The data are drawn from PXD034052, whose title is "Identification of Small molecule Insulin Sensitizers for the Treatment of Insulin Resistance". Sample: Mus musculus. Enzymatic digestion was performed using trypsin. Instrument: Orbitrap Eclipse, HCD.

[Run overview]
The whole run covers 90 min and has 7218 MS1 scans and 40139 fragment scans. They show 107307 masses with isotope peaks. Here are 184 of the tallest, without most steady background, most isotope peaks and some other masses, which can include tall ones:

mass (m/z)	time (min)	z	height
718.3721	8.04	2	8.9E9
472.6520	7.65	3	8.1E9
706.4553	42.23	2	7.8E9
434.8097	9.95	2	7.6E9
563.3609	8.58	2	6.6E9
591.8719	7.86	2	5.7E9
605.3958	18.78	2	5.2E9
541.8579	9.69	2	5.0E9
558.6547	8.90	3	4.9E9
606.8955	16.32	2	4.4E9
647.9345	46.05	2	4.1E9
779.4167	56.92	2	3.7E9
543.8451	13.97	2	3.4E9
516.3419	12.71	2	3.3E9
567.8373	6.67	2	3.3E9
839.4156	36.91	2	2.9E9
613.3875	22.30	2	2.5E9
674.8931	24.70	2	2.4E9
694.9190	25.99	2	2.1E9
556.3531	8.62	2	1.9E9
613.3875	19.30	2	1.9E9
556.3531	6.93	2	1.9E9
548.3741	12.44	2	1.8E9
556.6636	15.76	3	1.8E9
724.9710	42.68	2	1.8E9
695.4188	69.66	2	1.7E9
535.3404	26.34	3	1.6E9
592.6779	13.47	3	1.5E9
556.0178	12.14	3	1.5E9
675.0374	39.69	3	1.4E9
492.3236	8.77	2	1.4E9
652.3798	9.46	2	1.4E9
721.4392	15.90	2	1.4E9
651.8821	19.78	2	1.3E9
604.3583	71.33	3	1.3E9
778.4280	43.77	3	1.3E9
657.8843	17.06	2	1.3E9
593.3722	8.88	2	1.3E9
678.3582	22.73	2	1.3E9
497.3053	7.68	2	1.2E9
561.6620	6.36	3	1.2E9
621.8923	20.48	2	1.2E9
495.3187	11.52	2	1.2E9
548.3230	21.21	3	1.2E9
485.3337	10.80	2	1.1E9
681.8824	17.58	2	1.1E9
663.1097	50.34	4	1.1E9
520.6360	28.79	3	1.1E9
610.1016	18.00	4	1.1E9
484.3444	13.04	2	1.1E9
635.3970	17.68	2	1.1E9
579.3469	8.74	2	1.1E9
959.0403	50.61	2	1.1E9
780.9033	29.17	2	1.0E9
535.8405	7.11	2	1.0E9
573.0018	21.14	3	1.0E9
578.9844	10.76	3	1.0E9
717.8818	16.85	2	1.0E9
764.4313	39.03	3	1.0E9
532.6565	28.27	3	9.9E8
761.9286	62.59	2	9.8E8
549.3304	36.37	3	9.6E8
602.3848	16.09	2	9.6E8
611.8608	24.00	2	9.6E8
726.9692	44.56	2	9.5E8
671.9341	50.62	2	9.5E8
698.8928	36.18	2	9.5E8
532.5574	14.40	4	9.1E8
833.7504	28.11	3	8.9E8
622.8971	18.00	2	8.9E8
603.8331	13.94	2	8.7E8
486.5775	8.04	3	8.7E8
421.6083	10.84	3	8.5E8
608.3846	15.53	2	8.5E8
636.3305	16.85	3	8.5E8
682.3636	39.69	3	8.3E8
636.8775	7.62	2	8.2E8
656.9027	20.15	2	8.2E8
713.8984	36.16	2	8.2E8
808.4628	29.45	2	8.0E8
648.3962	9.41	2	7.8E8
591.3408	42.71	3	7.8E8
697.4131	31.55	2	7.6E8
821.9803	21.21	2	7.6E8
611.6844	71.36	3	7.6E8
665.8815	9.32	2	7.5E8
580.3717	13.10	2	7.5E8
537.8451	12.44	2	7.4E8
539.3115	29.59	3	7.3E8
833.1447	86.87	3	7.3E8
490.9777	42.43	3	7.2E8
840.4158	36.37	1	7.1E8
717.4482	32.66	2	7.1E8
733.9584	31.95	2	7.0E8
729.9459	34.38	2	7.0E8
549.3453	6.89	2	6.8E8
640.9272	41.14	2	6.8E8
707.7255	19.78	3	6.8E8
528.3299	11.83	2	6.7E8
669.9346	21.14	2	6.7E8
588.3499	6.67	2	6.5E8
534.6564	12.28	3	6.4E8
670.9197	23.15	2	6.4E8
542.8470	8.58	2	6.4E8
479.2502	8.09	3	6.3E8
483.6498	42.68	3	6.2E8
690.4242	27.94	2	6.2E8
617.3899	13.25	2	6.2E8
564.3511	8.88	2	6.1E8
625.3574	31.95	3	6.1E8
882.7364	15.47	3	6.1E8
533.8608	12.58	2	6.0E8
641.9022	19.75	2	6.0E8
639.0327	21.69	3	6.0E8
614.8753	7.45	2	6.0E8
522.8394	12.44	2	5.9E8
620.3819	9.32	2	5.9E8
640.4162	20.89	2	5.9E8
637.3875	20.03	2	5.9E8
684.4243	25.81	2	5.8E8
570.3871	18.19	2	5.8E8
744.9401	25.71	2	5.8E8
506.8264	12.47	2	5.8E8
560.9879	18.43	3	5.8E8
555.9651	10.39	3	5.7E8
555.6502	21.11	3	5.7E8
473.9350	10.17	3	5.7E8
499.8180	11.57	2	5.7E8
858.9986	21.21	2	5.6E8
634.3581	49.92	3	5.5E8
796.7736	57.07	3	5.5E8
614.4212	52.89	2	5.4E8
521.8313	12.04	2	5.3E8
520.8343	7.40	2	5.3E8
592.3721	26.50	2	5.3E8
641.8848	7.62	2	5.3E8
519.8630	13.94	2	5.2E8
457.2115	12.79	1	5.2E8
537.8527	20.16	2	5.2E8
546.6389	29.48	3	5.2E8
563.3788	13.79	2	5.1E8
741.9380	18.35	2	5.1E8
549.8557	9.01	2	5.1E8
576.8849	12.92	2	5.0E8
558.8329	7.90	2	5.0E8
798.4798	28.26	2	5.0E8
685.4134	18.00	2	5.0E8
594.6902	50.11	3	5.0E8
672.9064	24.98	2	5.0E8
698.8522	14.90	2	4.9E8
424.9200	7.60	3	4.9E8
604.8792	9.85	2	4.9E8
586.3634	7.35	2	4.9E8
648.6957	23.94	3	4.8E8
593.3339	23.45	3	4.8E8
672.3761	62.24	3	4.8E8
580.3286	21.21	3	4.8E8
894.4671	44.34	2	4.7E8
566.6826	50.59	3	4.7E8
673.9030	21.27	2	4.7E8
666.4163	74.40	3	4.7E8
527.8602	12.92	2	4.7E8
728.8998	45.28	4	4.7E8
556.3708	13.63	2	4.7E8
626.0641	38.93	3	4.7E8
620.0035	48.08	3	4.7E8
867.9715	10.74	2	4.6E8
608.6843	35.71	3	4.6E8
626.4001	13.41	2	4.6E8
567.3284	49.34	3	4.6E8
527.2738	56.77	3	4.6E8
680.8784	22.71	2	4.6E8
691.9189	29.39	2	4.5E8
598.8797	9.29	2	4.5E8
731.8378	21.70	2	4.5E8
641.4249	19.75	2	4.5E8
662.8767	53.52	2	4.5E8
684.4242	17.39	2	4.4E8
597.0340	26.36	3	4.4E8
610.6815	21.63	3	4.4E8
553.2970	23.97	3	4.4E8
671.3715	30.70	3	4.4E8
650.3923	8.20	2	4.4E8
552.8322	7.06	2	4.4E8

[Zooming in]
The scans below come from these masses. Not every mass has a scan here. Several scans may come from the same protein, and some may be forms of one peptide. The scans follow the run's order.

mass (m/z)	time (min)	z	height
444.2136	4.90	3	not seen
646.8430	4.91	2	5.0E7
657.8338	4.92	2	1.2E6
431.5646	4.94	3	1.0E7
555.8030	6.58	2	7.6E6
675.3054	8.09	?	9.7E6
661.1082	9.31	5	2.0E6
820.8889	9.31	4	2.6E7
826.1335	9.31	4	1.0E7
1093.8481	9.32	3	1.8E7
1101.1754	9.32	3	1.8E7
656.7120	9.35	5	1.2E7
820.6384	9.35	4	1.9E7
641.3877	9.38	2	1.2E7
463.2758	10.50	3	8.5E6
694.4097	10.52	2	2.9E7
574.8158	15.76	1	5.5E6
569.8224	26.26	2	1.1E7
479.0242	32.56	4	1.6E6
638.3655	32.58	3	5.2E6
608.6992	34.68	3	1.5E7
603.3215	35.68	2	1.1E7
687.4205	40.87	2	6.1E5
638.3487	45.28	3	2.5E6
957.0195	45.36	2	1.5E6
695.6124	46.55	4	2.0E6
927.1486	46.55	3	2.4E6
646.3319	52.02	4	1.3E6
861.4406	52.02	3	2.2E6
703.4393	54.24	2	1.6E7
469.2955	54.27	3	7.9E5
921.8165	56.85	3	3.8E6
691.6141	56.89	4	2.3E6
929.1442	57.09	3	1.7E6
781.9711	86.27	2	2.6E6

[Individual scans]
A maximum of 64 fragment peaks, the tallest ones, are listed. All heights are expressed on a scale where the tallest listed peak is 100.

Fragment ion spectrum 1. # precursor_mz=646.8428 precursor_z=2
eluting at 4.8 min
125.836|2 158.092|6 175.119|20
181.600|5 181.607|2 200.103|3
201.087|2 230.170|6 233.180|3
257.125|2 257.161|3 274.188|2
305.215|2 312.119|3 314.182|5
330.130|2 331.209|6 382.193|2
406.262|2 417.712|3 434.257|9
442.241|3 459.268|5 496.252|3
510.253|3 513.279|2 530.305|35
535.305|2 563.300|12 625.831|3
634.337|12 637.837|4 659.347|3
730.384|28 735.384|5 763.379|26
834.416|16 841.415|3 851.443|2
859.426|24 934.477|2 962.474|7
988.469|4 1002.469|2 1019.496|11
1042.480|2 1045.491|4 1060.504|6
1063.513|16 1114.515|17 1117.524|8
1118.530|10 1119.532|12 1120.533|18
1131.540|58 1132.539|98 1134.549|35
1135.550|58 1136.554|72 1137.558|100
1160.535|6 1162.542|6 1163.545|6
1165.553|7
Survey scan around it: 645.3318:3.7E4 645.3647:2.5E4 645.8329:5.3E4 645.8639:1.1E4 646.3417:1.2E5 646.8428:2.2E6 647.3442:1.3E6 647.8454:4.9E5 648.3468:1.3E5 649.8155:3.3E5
Peak identities: 175.119 y1 +R; 274.188 y2 +V; 331.209 y3 +G; 459.268 y4 +Q; 530.305 y5 +A; 659.347 y6 +E; 730.384 y7 +A; 859.426 y8 +E; 434.257 b1 +[TMTpro]-E; 563.300 b2 +E; 634.337 b3 +A; 763.379 b4 +E; 834.416 b5 +A; 962.474 b6 +Q; 1019.496 b7 +G; 158.092 y1-NH3; 257.161 y2-NH3; 314.182 y3-NH3; 442.241 y4-NH3; 513.279 y5-NH3; 841.415 y8-H2O; 1002.469 b7-NH3; 406.262 a1; 535.305 a2; 735.384 a4; 934.477 a6; 637.837 precursor-H2O++; 257.125 int AQG; 312.119 int EAE-H2O; 330.130 int EAE; 305.215 tag ion
Plausible peptides:
#1 [TMTpro]-EEAEAQGVR (confident)

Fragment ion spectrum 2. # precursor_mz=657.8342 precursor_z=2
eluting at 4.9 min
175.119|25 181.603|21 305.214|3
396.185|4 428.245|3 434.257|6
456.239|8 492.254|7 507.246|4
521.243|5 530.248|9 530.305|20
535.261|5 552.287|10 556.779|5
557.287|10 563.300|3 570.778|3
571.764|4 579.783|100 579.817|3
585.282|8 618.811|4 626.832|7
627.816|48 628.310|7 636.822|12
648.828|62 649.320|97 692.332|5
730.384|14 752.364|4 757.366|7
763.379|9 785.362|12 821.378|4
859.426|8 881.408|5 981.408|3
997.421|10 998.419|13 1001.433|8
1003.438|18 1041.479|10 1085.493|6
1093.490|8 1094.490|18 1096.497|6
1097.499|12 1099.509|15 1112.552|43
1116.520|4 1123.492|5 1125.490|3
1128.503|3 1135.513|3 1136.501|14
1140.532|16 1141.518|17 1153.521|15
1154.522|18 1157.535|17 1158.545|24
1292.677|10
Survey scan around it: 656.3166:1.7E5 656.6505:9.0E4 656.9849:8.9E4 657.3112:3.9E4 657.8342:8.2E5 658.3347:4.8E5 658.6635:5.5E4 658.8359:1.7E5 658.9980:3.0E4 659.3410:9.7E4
Compared with scan 1, the neutral mass is about 21.98 Da heavier. Shared peaks include that scan's y1, y5, y7 and y8. Moved by the same mass: that scan's b1 to 456.239, b2 to 585.282, b4 to 785.362, b7 to 1041.479.
Peak identities: 175.119 y1 +R; 530.305 y5; 730.384 y7 +AE; 859.426 y8 +E; 456.239 b1 +[TMTpro]-E[Cation:Na]; 585.282 b2 +E; 785.362 b4 +AE; 1041.479 b7 +AQG; 428.245 a1; 557.287 a2; 757.366 a4; 648.828 precursor-H2O++; 649.320 precursor-NH3++; 305.214 tag ion
Plausible peptides:
#1 [TMTpro]-EEAEAQGVR with a sodium ion in place of a proton (+21.982 Da); the site is not settled (tentative)

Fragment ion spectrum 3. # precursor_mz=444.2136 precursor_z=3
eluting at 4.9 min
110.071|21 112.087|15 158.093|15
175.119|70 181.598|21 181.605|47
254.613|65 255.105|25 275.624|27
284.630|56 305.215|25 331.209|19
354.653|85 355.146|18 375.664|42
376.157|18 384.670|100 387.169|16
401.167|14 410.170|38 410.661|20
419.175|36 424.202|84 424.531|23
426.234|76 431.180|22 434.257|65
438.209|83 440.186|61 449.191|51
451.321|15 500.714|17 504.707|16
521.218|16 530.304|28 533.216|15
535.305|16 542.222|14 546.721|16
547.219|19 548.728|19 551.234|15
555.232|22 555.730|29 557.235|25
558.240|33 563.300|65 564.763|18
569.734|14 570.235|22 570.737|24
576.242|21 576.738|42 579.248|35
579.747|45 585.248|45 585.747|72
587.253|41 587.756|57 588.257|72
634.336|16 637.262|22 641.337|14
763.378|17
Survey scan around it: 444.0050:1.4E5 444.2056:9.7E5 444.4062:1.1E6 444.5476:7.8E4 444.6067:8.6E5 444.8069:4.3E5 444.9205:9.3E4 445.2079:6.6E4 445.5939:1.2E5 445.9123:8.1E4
Compared with scan 1, this peptide measures about 37.95 Da heavier. Recurring here: scan 1's b1, b2, b3, y1, y3 and y5.
Peak identities: 175.119 y1 +R; 331.209 y3 +GV; 530.304 y5 +AQ; 384.670 y7++ +AE[Cation:Ca]; 449.191 y8++ +E; 434.257 b1 +[TMTpro]-E; 563.300 b2 +E; 634.336 b3 +A; 158.093 y1-NH3; 375.664 y7-H2O++; 376.157 y7-NH3++; 440.186 y8-H2O++; 535.305 a2; 438.209 precursor-H2O+++; 112.087 imm. R-NH3; 305.215 tag ion
Plausible peptides:
#1 [TMTpro]-EEAEAQGVR plus a calcium ion in place of two protons (+37.947 Da), site not determined (fairly confident)

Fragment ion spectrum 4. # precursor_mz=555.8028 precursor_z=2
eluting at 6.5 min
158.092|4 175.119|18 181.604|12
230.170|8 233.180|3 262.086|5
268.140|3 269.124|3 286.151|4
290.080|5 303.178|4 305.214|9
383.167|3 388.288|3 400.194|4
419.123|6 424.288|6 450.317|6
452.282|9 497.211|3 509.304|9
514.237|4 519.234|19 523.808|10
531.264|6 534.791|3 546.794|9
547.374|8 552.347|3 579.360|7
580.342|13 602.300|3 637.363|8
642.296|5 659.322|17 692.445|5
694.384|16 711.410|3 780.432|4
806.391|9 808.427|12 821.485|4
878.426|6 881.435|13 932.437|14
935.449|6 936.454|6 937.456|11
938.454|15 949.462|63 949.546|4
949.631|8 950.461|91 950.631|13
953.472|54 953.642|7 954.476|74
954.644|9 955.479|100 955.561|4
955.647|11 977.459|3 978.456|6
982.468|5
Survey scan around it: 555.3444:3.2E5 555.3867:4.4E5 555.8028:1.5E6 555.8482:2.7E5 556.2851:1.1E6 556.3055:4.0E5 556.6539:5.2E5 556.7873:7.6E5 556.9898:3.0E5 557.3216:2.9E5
Peak identities: 175.119 y1 +R; 303.178 y2 +Q; 531.264 y5 +GGN; 602.300 y6 +A; 659.322 y7 +G; 452.282 b1 +[TMTpro]-F; 509.304 b2 +G; 580.342 b3 +A; 637.363 b4 +G; 694.384 b5 +G; 808.427 b6 +N; 158.092 y1-NH3; 286.151 y2-NH3; 400.194 y3-NH3; 514.237 y5-NH3; 642.296 y7-NH3; 424.288 a1; 552.347 a3; 780.432 a6; 546.794 precursor-H2O++; 305.214 tag ion
Plausible peptides:
#1 [TMTpro]-FGAGGNQR (confident)

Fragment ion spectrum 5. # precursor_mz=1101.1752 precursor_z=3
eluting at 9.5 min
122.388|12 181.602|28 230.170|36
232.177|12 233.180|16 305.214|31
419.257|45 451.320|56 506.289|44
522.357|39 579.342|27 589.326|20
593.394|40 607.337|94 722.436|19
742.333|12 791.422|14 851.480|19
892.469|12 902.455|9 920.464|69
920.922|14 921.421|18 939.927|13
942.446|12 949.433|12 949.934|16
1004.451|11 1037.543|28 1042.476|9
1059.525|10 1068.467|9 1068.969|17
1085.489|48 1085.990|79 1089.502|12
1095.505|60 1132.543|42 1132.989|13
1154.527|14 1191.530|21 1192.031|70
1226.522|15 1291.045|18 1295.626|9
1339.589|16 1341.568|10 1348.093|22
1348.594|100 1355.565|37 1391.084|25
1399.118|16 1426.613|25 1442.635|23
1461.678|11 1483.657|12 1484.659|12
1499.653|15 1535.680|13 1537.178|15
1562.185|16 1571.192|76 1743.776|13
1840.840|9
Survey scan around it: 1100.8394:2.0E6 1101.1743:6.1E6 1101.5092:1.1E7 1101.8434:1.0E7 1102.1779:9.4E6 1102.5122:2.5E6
Peak identities: 451.320 y1 +K[TMTpro]; 522.357 y2 +A; 593.394 y3 +A; 722.436 y4 +E; 851.480 y5 +E; 1037.543 y7 +GE; 1295.626 y9 +EE; 1743.776 y13; 1840.840 y14 +P; 920.922 y14++; 949.433 y15++ +G; 1085.489 y18++ +SGQ; 1191.530 y20++ +PD; 1348.093 y23++ +PSE; 419.257 b1 +[TMTpro]-N; 506.289 b2 +S; 607.337 b3 +T; 791.422 b5 +PS; 920.464 b6 +E; 1132.543 b8 +PD; 1461.678 b12; 1004.451 y16-H2O++; 1291.045 y22-NH3++; 1339.589 y23-NH3++; 589.326 b3-H2O; 902.455 b6-H2O; 579.342 a3; 892.469 a6; 1095.505 precursor-NH3+++; 305.214 tag ion; 921.421 y14++ iso1; 949.934 y15++ iso1; 1085.990 y18++ iso1
Plausible peptides:
#1 [TMTpro]-NSTPSEPDSGQGPPAEEEEGEEEAAK[TMTpro] with a sodium ion in place of a proton (+21.982 Da); the site is not settled (fairly confident)

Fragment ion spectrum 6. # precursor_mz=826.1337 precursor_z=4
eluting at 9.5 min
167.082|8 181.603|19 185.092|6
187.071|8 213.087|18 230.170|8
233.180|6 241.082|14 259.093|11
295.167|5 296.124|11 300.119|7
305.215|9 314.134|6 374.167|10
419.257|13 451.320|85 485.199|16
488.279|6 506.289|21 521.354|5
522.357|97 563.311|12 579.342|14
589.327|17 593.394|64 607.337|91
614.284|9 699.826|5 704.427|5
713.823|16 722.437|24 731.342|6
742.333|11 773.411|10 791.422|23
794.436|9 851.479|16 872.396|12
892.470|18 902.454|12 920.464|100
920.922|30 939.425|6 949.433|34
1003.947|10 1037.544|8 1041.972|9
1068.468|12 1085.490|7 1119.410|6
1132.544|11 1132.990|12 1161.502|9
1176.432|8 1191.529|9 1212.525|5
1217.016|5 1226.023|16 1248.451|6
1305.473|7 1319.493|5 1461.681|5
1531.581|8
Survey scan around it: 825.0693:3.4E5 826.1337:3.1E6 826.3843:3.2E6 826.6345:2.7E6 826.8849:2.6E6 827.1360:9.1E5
Same neutral mass as scan 5, at another charge and at about the same time. Shared peaks include that scan's y3, y4, y5, y7, y14++, y15++, y18++ and y20++.
Peak identities: 451.320 y1 +K[TMTpro]; 522.357 y2 +A; 593.394 y3 +A; 722.437 y4 +E; 851.479 y5 +E; 1037.544 y7 +GE; 872.396 y13++; 920.922 y14++ +P; 949.433 y15++ +G; 1041.972 y17++ +GQ; 1085.490 y18++ +S; 1191.529 y20++ +PD; 419.257 b1 +[TMTpro]-N; 506.289 b2 +S; 607.337 b3 +T; 791.422 b5 +PS; 920.464 b6 +E; 1132.544 b8 +PD; 1461.681 b12; 704.427 y4-H2O; 488.279 b2-H2O; 589.327 b3-H2O; 773.411 b5-H2O; 902.454 b6-H2O; 579.342 a3; 892.470 a6; 167.082 int PS-H2O; 185.092 int PS; 187.071 int EG; 213.087 int PD; 241.082 int EE-H2O; 259.093 int EE; 296.124 int PSE-H2O; 300.119 int PDS; 314.134 int PSE; 485.199 int PDSGQ; 305.215 tag ion
Plausible peptides:
#1 [TMTpro]-NSTPSEPDSGQGPPAEEEEGEEEAAK[TMTpro], carrying a sodium ion in place of a proton (+21.982 Da) at an undetermined site (fairly confident)

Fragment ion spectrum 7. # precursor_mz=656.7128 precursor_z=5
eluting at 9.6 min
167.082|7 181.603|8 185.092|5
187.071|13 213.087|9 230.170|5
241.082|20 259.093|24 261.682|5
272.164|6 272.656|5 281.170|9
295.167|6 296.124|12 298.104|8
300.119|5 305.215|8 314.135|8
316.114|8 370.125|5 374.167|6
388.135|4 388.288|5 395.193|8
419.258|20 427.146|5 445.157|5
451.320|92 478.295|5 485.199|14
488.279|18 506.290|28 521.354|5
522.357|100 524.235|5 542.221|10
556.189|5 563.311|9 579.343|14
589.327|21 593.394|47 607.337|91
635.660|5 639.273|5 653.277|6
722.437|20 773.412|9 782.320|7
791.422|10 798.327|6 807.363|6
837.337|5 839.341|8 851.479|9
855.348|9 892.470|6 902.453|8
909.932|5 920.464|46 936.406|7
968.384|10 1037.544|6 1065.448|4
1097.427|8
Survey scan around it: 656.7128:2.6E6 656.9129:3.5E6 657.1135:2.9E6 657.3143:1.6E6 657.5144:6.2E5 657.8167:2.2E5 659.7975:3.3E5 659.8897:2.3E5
Relative to scan 5, the neutral mass is about 21.98 Da lighter. The peaks in common include that scan's b5, b6, y1, y2, y3, y4, y5 and y7. Shifted by that mass, divided by the ion's charge: scan 5's y14++ to 909.932.
Peak identities: 451.320 y1 +K[TMTpro]; 522.357 y2 +A; 261.682 y2++; 593.394 y3 +A; 722.437 y4 +E; 851.479 y5 +E; 1037.544 y7 +GE; 909.932 y14++; 419.258 b1 +[TMTpro]-N; 506.290 b2 +S; 607.337 b3 +T; 791.422 b5 +PS; 920.464 b6 +E; 488.279 b2-H2O; 589.327 b3-H2O; 773.412 b5-H2O; 902.453 b6-H2O; 478.295 a2; 579.343 a3; 892.470 a6; 167.082 int PS-H2O; 185.092 int PS; 187.071 int EG; 213.087 int PD; 241.082 int EE-H2O; 259.093 int EE; 296.124 int PSE-H2O; 298.104 int EEG-H2O; 300.119 int PDS; 314.135 int PSE; 316.114 int EEG; 370.125 int EEE-H2O; 388.135 int EEE; 395.193 int PPAE; 445.157 int EEEG; 485.199 int PDSGQ; 524.235 int PPAEE; 542.221 int PDSGQG; 653.277 int PPAEEE; 305.215 tag ion
Plausible peptides:
#1 [TMTpro]-NSTPSEPDSGQGPPAEEEEGEEEAAK[TMTpro] (fairly confident)

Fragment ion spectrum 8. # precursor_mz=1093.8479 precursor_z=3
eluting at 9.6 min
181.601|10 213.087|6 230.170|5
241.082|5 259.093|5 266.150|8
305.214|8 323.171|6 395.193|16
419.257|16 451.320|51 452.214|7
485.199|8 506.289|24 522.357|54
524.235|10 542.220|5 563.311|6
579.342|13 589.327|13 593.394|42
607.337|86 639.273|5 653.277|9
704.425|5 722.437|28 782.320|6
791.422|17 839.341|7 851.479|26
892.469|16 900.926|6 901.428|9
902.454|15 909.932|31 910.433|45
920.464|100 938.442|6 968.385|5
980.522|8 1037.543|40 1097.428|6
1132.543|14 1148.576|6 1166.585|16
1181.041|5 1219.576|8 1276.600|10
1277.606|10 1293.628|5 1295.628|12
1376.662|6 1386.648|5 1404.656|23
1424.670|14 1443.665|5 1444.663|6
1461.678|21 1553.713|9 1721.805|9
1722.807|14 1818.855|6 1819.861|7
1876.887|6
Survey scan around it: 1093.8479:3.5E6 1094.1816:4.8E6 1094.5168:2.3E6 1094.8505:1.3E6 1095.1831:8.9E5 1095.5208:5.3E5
Same neutral mass as scan 7, in a different charge state and at about the same time. The peaks in common include scan 7's b6, y1, y2, y3, y4, y5, y7 and y14++.
Peak identities: 451.320 y1 +K[TMTpro]; 522.357 y2 +A; 593.394 y3 +A; 722.437 y4 +E; 851.479 y5 +E; 980.522 y6 +E; 1037.543 y7 +G; 1166.585 y8 +E; 1295.628 y9 +E; 1424.670 y10 +E; 1553.713 y11 +E; 1721.805 y13 +PA; 1818.855 y14 +P; 909.932 y14++; 938.442 y15++ +G; 419.257 b1 +[TMTpro]-N; 506.289 b2 +S; 607.337 b3 +T; 791.422 b5 +PS; 920.464 b6 +E; 1132.543 b8 +PD; 1219.576 b9 +S; 1276.600 b10 +G; 1404.656 b11 +Q; 1461.678 b12 +G; 704.425 y4-H2O; 1148.576 y8-H2O; 1277.606 y9-H2O; 900.926 y14-H2O++; 589.327 b3-H2O; 902.454 b6-H2O; 1386.648 b11-H2O; 1443.665 b12-H2O; 1444.663 b12-NH3; 579.342 a3; 892.469 a6; 1376.662 a11; 213.087 int PD; 241.082 int EE-H2O; 259.093 int EE; 266.150 int PPA; 323.171 int GPPA; 395.193 int PPAE; 485.199 int PDSGQ; 524.235 int PPAEE; 542.220 int PDSGQG; 653.277 int PPAEEE; 305.214 tag ion; 901.428 y14-H2O++ iso1; 910.433 y14++ iso1; 1722.807 y13 iso1; 1819.861 y14 iso1
Plausible peptides:
#1 [TMTpro]-NSTPSEPDSGQGPPAEEEEGEEEAAK[TMTpro] (confident)

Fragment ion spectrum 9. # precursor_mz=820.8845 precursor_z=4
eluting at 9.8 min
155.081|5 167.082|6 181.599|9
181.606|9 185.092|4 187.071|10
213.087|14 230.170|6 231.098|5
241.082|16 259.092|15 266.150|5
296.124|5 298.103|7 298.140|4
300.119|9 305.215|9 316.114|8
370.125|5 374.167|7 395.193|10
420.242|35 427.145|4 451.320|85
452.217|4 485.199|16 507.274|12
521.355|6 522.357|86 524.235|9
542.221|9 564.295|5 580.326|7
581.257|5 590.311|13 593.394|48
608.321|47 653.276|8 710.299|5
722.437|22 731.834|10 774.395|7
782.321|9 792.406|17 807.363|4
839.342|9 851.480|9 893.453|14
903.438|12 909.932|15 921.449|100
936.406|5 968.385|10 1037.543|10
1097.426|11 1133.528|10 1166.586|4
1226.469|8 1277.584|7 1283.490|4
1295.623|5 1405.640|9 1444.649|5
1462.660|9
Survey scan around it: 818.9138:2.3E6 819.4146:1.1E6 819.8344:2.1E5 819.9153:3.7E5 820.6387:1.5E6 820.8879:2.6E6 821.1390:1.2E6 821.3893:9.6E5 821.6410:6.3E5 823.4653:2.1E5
Compared with scan 7, the neutral mass is about 0.98 Da heavier. Shared peaks include scan 7's y1, y2, y3, y4, y5, y7 and y14++. Shifted by that mass: that scan's b1 to 420.242, b2 to 507.274, b3 to 608.321, b5 to 792.406, b6 to 921.449.
Peak identities: 451.320 y1 +K[TMTpro]; 522.357 y2 +A; 593.394 y3 +A; 722.437 y4 +E; 851.480 y5 +E; 1037.543 y7 +GE; 1166.586 y8 +E; 1295.623 y9 +E; 909.932 y14++; 420.242 b1 +[TMTpro]-N[Deamidated]; 507.274 b2 +S; 608.321 b3 +T; 792.406 b5 +PS; 921.449 b6 +E; 1133.528 b8 +PD; 1277.584 b10 +SG; 1405.640 b11 +Q; 1462.660 b12 +G; 590.311 b3-H2O; 774.395 b5-H2O; 903.438 b6-H2O; 1444.649 b12-H2O; 580.326 a3; 893.453 a6; 155.081 int GP; 167.082 int PS-H2O; 185.092 int PS; 187.071 int EG; 213.087 int PD; 231.098 int EE-CO; 241.082 int EE-H2O; 259.092 int EE; 266.150 int PPA; 298.103 int EEG-H2O; 298.140 int PAE; 300.119 int PDS; 316.114 int EEG; 395.193 int PPAE; 485.199 int PDSGQ; 524.235 int PPAEE; 542.221 int PDSGQG; 653.276 int PPAEEE; 305.215 tag ion
Plausible peptides:
#1 [TMTpro]-N[Deamidated]STPSEPDSGQGPPAEEEEGEEEAAK[TMTpro] (confident)

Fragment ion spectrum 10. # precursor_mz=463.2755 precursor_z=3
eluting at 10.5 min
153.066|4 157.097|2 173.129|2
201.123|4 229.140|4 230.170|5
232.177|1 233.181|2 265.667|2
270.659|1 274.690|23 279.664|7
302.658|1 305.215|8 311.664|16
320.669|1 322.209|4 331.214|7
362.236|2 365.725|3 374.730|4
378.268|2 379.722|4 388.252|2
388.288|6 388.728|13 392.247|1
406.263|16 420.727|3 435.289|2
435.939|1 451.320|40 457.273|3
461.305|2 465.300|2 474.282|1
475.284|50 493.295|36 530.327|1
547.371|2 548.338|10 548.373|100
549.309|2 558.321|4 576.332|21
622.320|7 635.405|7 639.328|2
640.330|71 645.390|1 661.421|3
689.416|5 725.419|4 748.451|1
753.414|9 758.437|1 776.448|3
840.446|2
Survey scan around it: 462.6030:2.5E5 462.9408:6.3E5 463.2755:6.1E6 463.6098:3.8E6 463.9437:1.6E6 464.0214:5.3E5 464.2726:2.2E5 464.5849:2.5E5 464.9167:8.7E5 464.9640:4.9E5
Peak identities: 451.320 y1 +K[TMTpro]; 548.373 y2 +P; 274.690 y2++; 635.405 y3 +S; 406.263 b1 +[TMTpro]-T; 493.295 b2 +S; 640.330 b3 +M[Oxidation]; 753.414 b4 +L; 840.446 b5 +S; 475.284 b2-H2O; 576.332 b3-CH4SO; 622.320 b3-H2O; 689.416 b4-CH4SO; 776.448 b5-CH4SO; 378.268 a1; 465.300 a2; 725.419 a4; 457.273 precursor-H2O+++; 173.129 int LS-CO; 201.123 int LS; 305.215 tag ion
Plausible peptides:
#1 [TMTpro]-TSM[Oxidation]LSPK[TMTpro] (confident)

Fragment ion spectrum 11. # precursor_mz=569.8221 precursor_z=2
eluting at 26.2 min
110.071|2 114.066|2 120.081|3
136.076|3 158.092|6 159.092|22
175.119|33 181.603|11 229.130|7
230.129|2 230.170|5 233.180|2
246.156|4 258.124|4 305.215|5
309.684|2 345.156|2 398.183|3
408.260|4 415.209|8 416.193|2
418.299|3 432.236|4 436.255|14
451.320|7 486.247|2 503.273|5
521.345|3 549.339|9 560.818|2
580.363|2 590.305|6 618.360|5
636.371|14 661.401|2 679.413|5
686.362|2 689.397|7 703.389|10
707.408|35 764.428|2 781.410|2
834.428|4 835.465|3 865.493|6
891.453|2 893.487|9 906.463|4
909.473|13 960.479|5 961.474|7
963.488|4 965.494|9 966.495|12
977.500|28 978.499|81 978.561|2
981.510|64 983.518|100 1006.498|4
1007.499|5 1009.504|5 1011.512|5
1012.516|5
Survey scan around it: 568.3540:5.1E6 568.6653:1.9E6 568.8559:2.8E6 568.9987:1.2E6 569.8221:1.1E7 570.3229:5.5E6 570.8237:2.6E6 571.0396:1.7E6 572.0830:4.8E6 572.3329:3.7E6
Peak identities: 175.119 y1 +R; 246.156 y2 +A; 432.236 y3 +W; 503.273 y4 +A; 590.305 y5 +S; 703.389 y6 +I; 436.255 b1 +[TMTpro]-M; 549.339 b2 +I; 636.371 b3 +S; 707.408 b4 +A; 893.487 b5 +W; 158.092 y1-NH3; 229.130 y2-NH3; 415.209 y3-NH3; 486.247 y4-NH3; 686.362 y6-NH3; 618.360 b3-H2O; 689.397 b4-H2O; 408.260 a1; 521.345 a2; 679.413 a4; 865.493 a5; 560.818 precursor-H2O++; 345.156 int SAW; 416.193 int SAWA; 159.092 imm. W; 305.215 tag ion
Plausible peptides:
#1 [TMTpro]-MISAWAR (confident)

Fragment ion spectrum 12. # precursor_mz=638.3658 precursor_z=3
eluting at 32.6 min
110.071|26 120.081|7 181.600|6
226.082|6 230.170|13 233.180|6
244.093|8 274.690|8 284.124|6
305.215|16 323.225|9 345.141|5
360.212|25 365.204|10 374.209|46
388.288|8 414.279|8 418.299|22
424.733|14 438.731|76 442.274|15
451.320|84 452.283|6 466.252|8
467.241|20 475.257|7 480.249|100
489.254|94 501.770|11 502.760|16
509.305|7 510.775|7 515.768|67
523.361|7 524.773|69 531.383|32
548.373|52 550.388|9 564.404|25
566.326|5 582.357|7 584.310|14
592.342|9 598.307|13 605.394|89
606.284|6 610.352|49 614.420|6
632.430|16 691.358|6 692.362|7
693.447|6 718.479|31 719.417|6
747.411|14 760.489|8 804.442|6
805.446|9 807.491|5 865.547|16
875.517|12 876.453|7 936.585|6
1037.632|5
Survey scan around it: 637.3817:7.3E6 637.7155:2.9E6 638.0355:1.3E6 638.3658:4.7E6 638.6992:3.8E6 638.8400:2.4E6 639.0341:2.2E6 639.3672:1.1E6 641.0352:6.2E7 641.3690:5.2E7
Peak identities: 451.320 y1 +K[TMTpro]; 548.373 y2 +P; 274.690 y2++; 605.394 y3 +G; 718.479 y4 +L; 865.547 y5 +F; 936.585 y6 +A; 1037.632 y7 +T; 452.283 b1 +[TMTpro]-F; 509.305 b2 +G; 610.352 b3 +T; 747.411 b4 +H; 374.209 b4++; 876.453 b5 +E; 438.731 b5++; 489.254 b6++ +T; 524.773 b7++ +A; 598.307 b8++ +F; 592.342 b3-H2O; 365.204 b4-H2O++; 480.249 b6-H2O++; 515.768 b7-H2O++; 582.357 a3; 719.417 a4; 110.071 imm. H; 120.081 imm. F; 305.215 tag ion
Plausible peptides:
#1 [TMTpro]-FGTHETAFLGPK[TMTpro] (confident)

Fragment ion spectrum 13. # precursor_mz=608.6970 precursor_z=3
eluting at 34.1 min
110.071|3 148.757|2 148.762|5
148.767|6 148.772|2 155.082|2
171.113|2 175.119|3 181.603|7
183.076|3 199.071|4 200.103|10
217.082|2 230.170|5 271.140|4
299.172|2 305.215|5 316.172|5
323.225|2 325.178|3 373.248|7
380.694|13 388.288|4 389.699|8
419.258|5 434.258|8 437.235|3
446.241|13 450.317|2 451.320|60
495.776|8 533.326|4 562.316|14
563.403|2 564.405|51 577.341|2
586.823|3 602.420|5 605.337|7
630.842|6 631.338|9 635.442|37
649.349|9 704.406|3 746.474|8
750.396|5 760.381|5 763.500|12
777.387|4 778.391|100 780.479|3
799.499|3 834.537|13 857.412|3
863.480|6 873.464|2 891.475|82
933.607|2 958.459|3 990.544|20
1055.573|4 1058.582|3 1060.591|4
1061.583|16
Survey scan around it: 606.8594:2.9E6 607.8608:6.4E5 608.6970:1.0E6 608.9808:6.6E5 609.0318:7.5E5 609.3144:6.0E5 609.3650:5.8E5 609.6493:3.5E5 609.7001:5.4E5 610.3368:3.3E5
Peak identities: 451.320 y1 +K[TMTpro]; 564.405 y2 +L; 635.442 y3 +A; 763.500 y4 +Q; 834.537 y5 +A; 933.607 y6 +V; 434.258 b1 +[TMTpro]-E; 562.316 b2 +Q; 649.349 b3 +S; 778.391 b4 +E; 891.475 b5 +L; 990.544 b6 +V; 1061.583 b7 +A; 746.474 y4-NH3; 631.338 b3-H2O; 760.381 b4-H2O; 873.464 b5-H2O; 750.396 a4; 863.480 a5; 171.113 int VA; 199.071 int SE-H2O; 200.103 int AQ; 217.082 int SE; 271.140 int AQA; 299.172 int VAQ; 305.215 tag ion
Plausible peptides:
#1 [TMTpro]-EQSELVAQALK[TMTpro] (confident)

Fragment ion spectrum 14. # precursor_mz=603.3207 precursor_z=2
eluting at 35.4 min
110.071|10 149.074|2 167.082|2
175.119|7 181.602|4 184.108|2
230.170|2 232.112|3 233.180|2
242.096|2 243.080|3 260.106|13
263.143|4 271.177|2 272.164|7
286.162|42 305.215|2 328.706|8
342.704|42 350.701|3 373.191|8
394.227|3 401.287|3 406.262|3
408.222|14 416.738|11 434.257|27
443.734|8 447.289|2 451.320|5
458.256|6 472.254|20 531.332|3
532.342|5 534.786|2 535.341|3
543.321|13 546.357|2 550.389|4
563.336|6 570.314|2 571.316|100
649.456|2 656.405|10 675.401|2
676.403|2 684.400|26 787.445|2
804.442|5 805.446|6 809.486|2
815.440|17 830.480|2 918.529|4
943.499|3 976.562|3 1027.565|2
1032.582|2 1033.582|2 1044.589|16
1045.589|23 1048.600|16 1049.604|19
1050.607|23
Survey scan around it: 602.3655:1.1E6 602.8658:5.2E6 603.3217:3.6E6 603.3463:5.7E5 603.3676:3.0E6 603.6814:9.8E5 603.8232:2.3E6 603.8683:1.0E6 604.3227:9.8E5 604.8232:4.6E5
Peak identities: 263.143 y2 +ML; 434.257 b1 +[TMTpro]-E; 571.316 b2 +H; 684.400 b3 +I; 815.440 b4 +M; 408.222 b4++; 943.499 b5 +Q; 472.254 b5++; 373.191 y3-H2O; 406.262 a1; 543.321 a2; 656.405 a3; 787.445 a4; 232.112 int MQ-CO; 260.106 int MQ; 110.071 imm. H; 305.215 tag ion
Plausible peptides:
#1 [TMTpro]-EHIMQML (fairly confident)

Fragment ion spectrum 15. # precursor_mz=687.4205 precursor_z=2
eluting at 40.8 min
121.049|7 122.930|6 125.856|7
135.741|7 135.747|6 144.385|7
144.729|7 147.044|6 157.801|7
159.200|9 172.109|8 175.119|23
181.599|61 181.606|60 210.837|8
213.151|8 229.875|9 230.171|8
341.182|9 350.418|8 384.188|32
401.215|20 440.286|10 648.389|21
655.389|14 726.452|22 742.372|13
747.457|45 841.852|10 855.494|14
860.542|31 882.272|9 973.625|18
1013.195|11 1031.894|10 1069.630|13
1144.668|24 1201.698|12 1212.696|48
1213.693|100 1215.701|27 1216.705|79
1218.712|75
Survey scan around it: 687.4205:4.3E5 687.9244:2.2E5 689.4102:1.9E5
Peak identities: 175.119 y1 +R; 401.215 y3 +PE; 726.452 y6 +VII; 855.494 y7 +E; 648.389 b3 +[TMTpro]-TLE; 747.457 b4 +V; 860.542 b5 +I; 973.625 b6 +I; 384.188 y3-NH3
Plausible peptides:
#1 [TMTpro]-TLEVIIPER (confident)

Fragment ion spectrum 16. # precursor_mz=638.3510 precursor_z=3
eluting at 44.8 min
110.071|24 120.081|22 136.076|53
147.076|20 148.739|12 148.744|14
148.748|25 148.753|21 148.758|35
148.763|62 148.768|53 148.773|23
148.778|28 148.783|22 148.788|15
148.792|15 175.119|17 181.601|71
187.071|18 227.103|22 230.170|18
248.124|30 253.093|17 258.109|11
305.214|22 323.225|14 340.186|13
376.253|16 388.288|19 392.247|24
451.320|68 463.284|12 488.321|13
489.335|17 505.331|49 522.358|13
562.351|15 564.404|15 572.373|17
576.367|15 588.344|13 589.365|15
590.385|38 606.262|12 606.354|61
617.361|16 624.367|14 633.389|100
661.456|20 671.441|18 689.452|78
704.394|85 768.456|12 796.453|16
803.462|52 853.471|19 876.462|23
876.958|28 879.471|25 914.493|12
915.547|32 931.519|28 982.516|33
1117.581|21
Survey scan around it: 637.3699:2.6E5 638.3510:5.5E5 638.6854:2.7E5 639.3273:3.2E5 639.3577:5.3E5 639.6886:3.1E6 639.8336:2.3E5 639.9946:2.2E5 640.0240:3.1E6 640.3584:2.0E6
Peak identities: 175.119 y1 +R; 488.321 y4 +ILS; 617.361 y5 +E; 704.394 y6 +S; 803.462 y7 +V; 931.519 y8 +Q; 1117.581 y10 +GE; 392.247 b1 +[TMTpro]-S; 505.331 b2 +L; 633.389 b3 +Q; 796.453 b4 +Y; 853.471 b5 +G; 982.516 b6 +E; 914.493 y8-NH3; 768.456 a4; 136.076 imm. Y; 305.214 tag ion
Plausible peptides:
#1 [TMTpro]-SLQYGEQVSEILSR (confident)

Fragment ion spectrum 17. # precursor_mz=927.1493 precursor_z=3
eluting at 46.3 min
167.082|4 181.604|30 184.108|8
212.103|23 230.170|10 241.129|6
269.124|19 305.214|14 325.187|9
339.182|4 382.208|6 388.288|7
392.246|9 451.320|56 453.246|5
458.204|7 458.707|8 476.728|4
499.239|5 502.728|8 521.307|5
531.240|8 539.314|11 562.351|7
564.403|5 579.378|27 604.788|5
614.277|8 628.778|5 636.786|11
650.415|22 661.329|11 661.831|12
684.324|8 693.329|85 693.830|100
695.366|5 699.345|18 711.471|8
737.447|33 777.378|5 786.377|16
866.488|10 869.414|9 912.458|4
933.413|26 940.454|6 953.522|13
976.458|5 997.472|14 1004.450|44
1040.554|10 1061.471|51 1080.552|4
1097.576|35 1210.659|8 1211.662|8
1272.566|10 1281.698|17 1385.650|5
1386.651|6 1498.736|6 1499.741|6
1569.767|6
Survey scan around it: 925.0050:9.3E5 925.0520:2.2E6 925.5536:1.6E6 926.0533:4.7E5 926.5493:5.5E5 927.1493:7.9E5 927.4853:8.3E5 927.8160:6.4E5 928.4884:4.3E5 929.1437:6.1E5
Peak identities: 451.320 y1 +K[TMTpro]; 579.378 y2 +Q; 650.415 y3 +A; 737.447 y4 +S; 866.488 y5 +E; 953.522 y6 +S; 1040.554 y7 +S; 1097.576 y8 +G; 1210.659 y9 +I; 1281.698 y10 +A; 392.246 b1 +[TMTpro]-S; 539.314 b2 +F; 699.345 b3 +C[Carbamidomethyl]; 786.377 b4 +S; 933.413 b5 +M[Oxidation]; 1004.450 b6 +A; 1061.471 b7 +G; 1272.566 b9 +PN; 1385.650 b10 +L; 1498.736 b11 +I; 1569.767 b12 +A; 562.351 y2-NH3; 1080.552 y8-NH3; 521.307 b2-H2O; 869.414 b5-CH4SO; 940.454 b6-CH4SO; 997.472 b7-CH4SO; 976.458 a6; 184.108 int PN-CO; 212.103 int PN; 269.124 int GPN; 325.187 int PNL; 382.208 int GPNL; 305.214 tag ion; 1211.662 y9 iso1; 1386.651 b10 iso1; 1499.741 b11 iso1
Plausible peptides:
#1 [TMTpro]-SFC[Carbamidomethyl]SM[Oxidation]AGPNLIAIGSSESAQK[TMTpro] (confident)

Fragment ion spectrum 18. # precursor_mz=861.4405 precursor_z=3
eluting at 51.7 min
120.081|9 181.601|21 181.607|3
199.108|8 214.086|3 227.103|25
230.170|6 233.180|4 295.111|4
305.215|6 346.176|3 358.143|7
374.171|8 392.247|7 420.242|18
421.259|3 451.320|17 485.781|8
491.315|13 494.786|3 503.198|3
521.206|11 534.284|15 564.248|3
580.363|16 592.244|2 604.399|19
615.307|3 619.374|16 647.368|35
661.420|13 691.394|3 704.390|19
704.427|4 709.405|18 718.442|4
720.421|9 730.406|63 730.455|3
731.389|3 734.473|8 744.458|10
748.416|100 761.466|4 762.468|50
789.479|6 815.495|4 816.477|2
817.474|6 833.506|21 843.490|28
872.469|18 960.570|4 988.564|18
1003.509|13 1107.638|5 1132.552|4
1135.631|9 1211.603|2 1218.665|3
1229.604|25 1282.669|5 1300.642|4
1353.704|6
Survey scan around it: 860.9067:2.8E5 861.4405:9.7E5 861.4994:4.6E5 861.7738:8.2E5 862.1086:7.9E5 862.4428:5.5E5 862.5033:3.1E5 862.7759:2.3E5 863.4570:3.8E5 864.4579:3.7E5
Peak identities: 451.320 y1 +K[TMTpro]; 580.363 y2 +E; 709.405 y3 +E; 872.469 y4 +Y; 1003.509 y5 +M; 1132.552 y6 +E; 1229.604 y7 +P; 615.307 y7++; 1300.642 y8 +A; 392.247 b1 +[TMTpro]-S; 491.315 b2 +V; 604.399 b3 +I; 661.420 b4 +G; 762.468 b5 +T; 988.564 b7 +PE; 1135.631 b8 +F; 1282.669 b9 +M[Oxidation]; 1353.704 b10 +A; 691.394 y3-H2O; 1211.603 y7-H2O; 744.458 b5-H2O; 1218.665 b9-CH4SO; 734.473 a5; 960.570 a7; 1107.638 a8; 358.143 int PEM; 374.171 int PEF; 521.206 int PEFM[Oxidation]; 592.244 int PEFM[Oxidation]A; 120.081 imm. F; 305.215 tag ion
Plausible peptides:
#1 [TMTpro]-SVIGTPEFM[Oxidation]APEMYEEK[TMTpro] (confident)

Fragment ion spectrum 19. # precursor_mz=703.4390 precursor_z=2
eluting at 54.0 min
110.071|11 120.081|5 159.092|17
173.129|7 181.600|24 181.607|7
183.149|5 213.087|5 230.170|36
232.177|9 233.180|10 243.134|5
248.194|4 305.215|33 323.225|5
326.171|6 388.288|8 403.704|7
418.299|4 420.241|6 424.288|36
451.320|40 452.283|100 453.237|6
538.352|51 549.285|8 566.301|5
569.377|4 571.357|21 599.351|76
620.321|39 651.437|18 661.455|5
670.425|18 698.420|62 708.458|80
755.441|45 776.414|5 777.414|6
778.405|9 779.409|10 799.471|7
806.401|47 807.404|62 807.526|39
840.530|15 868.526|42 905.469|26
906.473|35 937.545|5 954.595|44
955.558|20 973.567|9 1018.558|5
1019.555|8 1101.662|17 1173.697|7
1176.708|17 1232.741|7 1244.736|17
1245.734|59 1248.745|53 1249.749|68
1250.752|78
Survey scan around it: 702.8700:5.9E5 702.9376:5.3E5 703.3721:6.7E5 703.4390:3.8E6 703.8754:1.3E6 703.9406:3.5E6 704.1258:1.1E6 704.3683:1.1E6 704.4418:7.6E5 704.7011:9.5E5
Peak identities: 451.320 y1 +K[TMTpro]; 538.352 y2 +S; 651.437 y3 +L; 708.458 y4 +G; 807.526 y5 +V; 954.595 y6 +F; 452.283 b1 +[TMTpro]-F; 599.351 b2 +F; 698.420 b3 +V; 755.441 b4 +G; 868.526 b5 +L; 955.558 b6 +S; 937.545 b6-H2O; 424.288 a1; 571.357 a2; 670.425 a3; 840.530 a5; 120.081 imm. F; 305.215 tag ion
Plausible peptides:
#1 [TMTpro]-FFVGLSK[TMTpro] (confident)

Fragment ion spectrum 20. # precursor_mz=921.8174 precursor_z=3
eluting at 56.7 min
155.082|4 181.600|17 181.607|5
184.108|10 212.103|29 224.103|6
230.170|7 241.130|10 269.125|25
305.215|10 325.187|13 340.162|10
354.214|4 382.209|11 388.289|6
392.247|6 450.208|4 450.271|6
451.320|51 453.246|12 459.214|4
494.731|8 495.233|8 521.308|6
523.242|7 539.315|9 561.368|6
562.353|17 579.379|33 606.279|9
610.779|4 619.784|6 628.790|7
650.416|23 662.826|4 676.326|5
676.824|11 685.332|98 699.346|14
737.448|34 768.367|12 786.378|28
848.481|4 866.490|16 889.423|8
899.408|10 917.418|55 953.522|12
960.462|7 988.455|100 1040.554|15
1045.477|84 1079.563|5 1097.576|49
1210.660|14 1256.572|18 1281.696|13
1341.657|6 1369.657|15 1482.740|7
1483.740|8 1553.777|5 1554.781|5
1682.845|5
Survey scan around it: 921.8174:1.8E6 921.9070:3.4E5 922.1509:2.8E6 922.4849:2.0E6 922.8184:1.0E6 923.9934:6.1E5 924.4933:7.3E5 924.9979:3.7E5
Compared with scan 17, the neutral mass is about 16.00 Da lighter. Shared peaks include that scan's y3, y4, y5, y6, y7, y8, y9 and y10. Shifted by that mass: scan 17's b5 to 917.418, b6 to 988.455, b7 to 1045.477, b9 to 1256.572, b10 to 1369.657.
Peak identities: 451.320 y1 +K[TMTpro]; 579.379 y2 +Q; 650.416 y3 +A; 737.448 y4 +S; 866.490 y5 +E; 953.522 y6 +S; 1040.554 y7 +S; 1097.576 y8 +G; 1210.660 y9 +I; 1281.696 y10 +A; 392.247 b1 +[TMTpro]-S; 539.315 b2 +F; 699.346 b3 +C[Carbamidomethyl]; 786.378 b4 +S; 917.418 b5 +M; 988.455 b6 +A; 1045.477 b7 +G; 1256.572 b9 +PN; 1369.657 b10 +L; 1482.740 b11 +I; 1553.777 b12 +A; 561.368 y2-H2O; 562.353 y2-NH3; 848.481 y5-H2O; 1079.563 y8-H2O; 521.308 b2-H2O; 768.367 b4-H2O; 899.408 b5-H2O; 889.423 a5; 960.462 a6; 1341.657 a10; 155.082 int GP; 184.108 int PN-CO; 212.103 int PN; 269.125 int GPN; 325.187 int PNL; 340.162 int AGPN; 382.209 int GPNL; 305.215 tag ion; 1483.740 b11 iso1; 1554.781 b12 iso1
Plausible peptides:
#1 [TMTpro]-SFC[Carbamidomethyl]SMAGPNLIAIGSSESAQK[TMTpro] (confident)

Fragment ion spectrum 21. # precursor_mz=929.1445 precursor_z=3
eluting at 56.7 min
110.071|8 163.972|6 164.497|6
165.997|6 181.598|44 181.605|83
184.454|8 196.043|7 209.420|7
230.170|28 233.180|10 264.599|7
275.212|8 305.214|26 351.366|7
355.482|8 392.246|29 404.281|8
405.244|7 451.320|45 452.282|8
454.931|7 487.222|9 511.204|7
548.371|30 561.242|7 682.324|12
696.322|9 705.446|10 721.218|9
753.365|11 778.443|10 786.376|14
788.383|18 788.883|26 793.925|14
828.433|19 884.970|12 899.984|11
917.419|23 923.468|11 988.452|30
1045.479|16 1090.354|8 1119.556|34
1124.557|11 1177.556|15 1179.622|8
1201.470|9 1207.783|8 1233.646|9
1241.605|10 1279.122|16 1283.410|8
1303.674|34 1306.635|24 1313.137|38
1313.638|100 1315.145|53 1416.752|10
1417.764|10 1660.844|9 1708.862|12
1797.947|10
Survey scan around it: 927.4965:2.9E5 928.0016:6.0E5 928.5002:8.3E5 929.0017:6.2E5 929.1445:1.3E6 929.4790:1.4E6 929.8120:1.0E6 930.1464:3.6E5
Peak identities: 451.320 y1 +K[TMTpro]; 1119.556 y8; 1303.674 y10 +AI; 1416.752 y11 +I; 1797.947 y15; 392.246 b1 +[TMTpro]-S; 786.376 b4 +FC[Carbamidomethyl]S; 917.419 b5 +M; 988.452 b6 +A; 1045.479 b7 +G; 923.468 precursor-NH3+++; 305.214 tag ion; 1417.764 y11 iso1
Plausible peptides:
#1 [TMTpro]-SFC[Carbamidomethyl]SMAGPNLIAIGSSESAQK[TMTpro] with a sodium ion in place of a proton (+21.982 Da); the site is not settled (tentative)

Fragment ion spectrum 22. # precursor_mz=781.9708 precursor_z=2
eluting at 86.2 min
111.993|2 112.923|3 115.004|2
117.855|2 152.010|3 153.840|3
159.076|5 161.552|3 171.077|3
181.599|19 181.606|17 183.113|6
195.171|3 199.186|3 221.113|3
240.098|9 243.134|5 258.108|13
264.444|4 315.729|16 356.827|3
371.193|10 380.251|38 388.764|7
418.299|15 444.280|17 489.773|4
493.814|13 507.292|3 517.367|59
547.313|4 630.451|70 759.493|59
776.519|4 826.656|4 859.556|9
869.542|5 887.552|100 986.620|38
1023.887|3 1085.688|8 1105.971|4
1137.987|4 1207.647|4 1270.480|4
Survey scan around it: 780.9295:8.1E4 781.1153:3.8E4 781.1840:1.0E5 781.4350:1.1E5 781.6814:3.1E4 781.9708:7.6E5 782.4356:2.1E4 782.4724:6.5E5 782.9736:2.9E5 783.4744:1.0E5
Peak identities: 418.299 b1 +[TMTpro]-L; 517.367 b2 +V; 630.451 b3 +L; 759.493 b4 +E; 887.552 b5 +Q; 986.620 b6 +V; 1085.688 b7 +V; 159.076 y2-H2O; 869.542 b5-H2O; 859.556 a5; 240.098 int EQ-H2O; 243.134 int LE; 258.108 int EQ; 371.193 int LEQ
Plausible peptides:
#1 [TMTpro]-LVLEQVVTSIAS (confident)

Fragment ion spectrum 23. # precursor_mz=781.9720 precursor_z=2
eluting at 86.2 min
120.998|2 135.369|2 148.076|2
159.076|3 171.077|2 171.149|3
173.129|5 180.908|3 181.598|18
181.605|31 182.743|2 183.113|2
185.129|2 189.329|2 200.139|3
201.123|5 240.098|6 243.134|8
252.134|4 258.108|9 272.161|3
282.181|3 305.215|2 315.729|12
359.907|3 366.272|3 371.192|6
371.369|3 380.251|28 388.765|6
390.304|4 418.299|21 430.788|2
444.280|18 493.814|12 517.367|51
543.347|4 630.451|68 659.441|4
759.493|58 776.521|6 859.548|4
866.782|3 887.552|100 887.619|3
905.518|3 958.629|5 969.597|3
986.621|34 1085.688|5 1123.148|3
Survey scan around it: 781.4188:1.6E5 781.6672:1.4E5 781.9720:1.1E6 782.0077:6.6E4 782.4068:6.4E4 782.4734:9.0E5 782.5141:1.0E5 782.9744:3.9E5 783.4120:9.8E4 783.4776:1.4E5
Same precursor as scan 22 and at about the same time. The peaks in common include scan 22's b1, b2, b3, b4, b5, b6 and b7.
Peak identities: 418.299 b1 +[TMTpro]-L; 517.367 b2 +V; 630.451 b3 +L; 759.493 b4 +E; 887.552 b5 +Q; 986.621 b6 +V; 1085.688 b7 +V; 159.076 y2-H2O; 272.161 y3-H2O; 969.597 b6-NH3; 390.304 a1; 958.629 a6; 173.129 int VT-CO; 183.113 int VT-H2O; 185.129 int IA; 201.123 int VT; 240.098 int EQ-H2O; 243.134 int LE; 258.108 int EQ; 371.192 int LEQ; 305.215 tag ion
Plausible peptides:
#1 [TMTpro]-LVLEQVVTSIAS (confident)

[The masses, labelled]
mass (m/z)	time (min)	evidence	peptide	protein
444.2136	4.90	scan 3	[TMTpro]-EEAEAQGVR with a calcium ion in place of two protons (+37.947 Da); the site is not settled	Hdgf
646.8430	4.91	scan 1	[TMTpro]-EEAEAQGVR	Hdgf
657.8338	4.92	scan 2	[TMTpro]-EEAEAQGVR with a sodium ion in place of a proton (+21.982 Da) (unlocalised) (uncertain)	Hdgf, if the peptide is right
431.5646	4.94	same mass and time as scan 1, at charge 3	[TMTpro]-EEAEAQGVR	Hdgf
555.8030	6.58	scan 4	[TMTpro]-FGAGGNQR	Vps35
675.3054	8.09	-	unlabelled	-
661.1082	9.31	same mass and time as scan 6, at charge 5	[TMTpro]-NSTPSEPDSGQGPPAEEEEGEEEAAK[TMTpro] with a sodium ion in place of a proton (+21.982 Da); the site is not settled	Hdgf
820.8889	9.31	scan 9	[TMTpro]-N[Deamidated]STPSEPDSGQGPPAEEEEGEEEAAK[TMTpro]	Hdgf
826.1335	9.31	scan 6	[TMTpro]-NSTPSEPDSGQGPPAEEEEGEEEAAK[TMTpro] with a sodium ion in place of a proton (+21.982 Da) (unlocalised)	Hdgf
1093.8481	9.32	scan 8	[TMTpro]-NSTPSEPDSGQGPPAEEEEGEEEAAK[TMTpro]	Hdgf
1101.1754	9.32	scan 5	[TMTpro]-NSTPSEPDSGQGPPAEEEEGEEEAAK[TMTpro] with a sodium ion in place of a proton (+21.982 Da) (unlocalised)	Hdgf
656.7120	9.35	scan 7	[TMTpro]-NSTPSEPDSGQGPPAEEEEGEEEAAK[TMTpro]	Hdgf
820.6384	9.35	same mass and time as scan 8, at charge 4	[TMTpro]-NSTPSEPDSGQGPPAEEEEGEEEAAK[TMTpro]	Hdgf
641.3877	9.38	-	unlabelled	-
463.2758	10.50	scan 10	[TMTpro]-TSM[Oxidation]LSPK[TMTpro]	Vps35
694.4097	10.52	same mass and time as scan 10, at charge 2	[TMTpro]-TSM[Oxidation]LSPK[TMTpro]	Vps35
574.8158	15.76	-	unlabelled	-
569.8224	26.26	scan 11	[TMTpro]-MISAWAR	Ipo5
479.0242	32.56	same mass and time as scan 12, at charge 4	[TMTpro]-FGTHETAFLGPK[TMTpro]	Hdgf (or a close relative)
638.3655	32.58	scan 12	[TMTpro]-FGTHETAFLGPK[TMTpro]	Hdgf (or a close relative)
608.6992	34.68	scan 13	[TMTpro]-EQSELVAQALK[TMTpro]	Dnajc13
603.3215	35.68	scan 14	[TMTpro]-EHIMQML	Ipo5 (or a close relative)
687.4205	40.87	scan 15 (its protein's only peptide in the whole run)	[TMTpro]-TLEVIIPER	Ube2t (rests on one peptide)
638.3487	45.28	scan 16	[TMTpro]-SLQYGEQVSEILSR	Dnajc13
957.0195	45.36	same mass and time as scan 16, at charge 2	[TMTpro]-SLQYGEQVSEILSR	Dnajc13
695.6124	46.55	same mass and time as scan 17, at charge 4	[TMTpro]-SFC[Carbamidomethyl]SM[Oxidation]AGPNLIAIGSSESAQK[TMTpro]	Ddah1
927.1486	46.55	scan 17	[TMTpro]-SFC[Carbamidomethyl]SM[Oxidation]AGPNLIAIGSSESAQK[TMTpro]	Ddah1
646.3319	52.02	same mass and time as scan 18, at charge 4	[TMTpro]-SVIGTPEFM[Oxidation]APEMYEEK[TMTpro]	Wnk1 (or a close relative)
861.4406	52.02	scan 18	[TMTpro]-SVIGTPEFM[Oxidation]APEMYEEK[TMTpro]	Wnk1 (or a close relative)
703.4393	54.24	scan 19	[TMTpro]-FFVGLSK[TMTpro]	Ddah1 (or a close relative)
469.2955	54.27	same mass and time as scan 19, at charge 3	[TMTpro]-FFVGLSK[TMTpro]	Ddah1 (or a close relative)
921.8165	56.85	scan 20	[TMTpro]-SFC[Carbamidomethyl]SMAGPNLIAIGSSESAQK[TMTpro]	Ddah1
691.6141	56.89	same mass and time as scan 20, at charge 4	[TMTpro]-SFC[Carbamidomethyl]SMAGPNLIAIGSSESAQK[TMTpro]	Ddah1
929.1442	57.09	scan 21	[TMTpro]-SFC[Carbamidomethyl]SMAGPNLIAIGSSESAQK[TMTpro] with a sodium ion in place of a proton (+21.982 Da); the site is not settled (only a guess)	Ddah1, if the peptide is right
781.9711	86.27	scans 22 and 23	[TMTpro]-LVLEQVVTSIAS	Ipo5

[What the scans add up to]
- Scans 1, 3, 5, 6, 7, 8, 9 and 12: 3 peptides of Hepatoma-derived growth factor (Hdgf, P51859). These scans cover residues 50-61 and 198-232 of its 237 residues. 1 of the peptides could also come from a close relative. Scan 2 may belong here too.
- Scans 4 and 10: 2 peptides of Vacuolar protein sorting-associated protein 35 (Vps35, Q9EQH3). These scans cover residues 55-61 and 517-524 of its 796 residues.
- Scans 11, 14, 22 and 23: 3 peptides of Importin-5 (Ipo5, Q8BKC5). These scans cover residues 361-367, 507-518 and 604-610 of its 1097 residues. 1 of the peptides could also come from a close relative.
- Scans 13 and 16: 2 peptides of DnaJ heat shock protein family (Hsp40) member C13 (Dnajc13, D4AFX7). These scans cover residues 2125-2135 and 2174-2187 of its 2248 residues.
- Scans 17, 19 and 20: 2 peptides of N(G),N(G)-dimethylarginine dimethylaminohydrolase 1 (Ddah1, Q9CWS0). These scans cover residues 138-144 and 176-196 of its 285 residues. 1 of the peptides could also come from a close relative. Scan 21 may belong here too.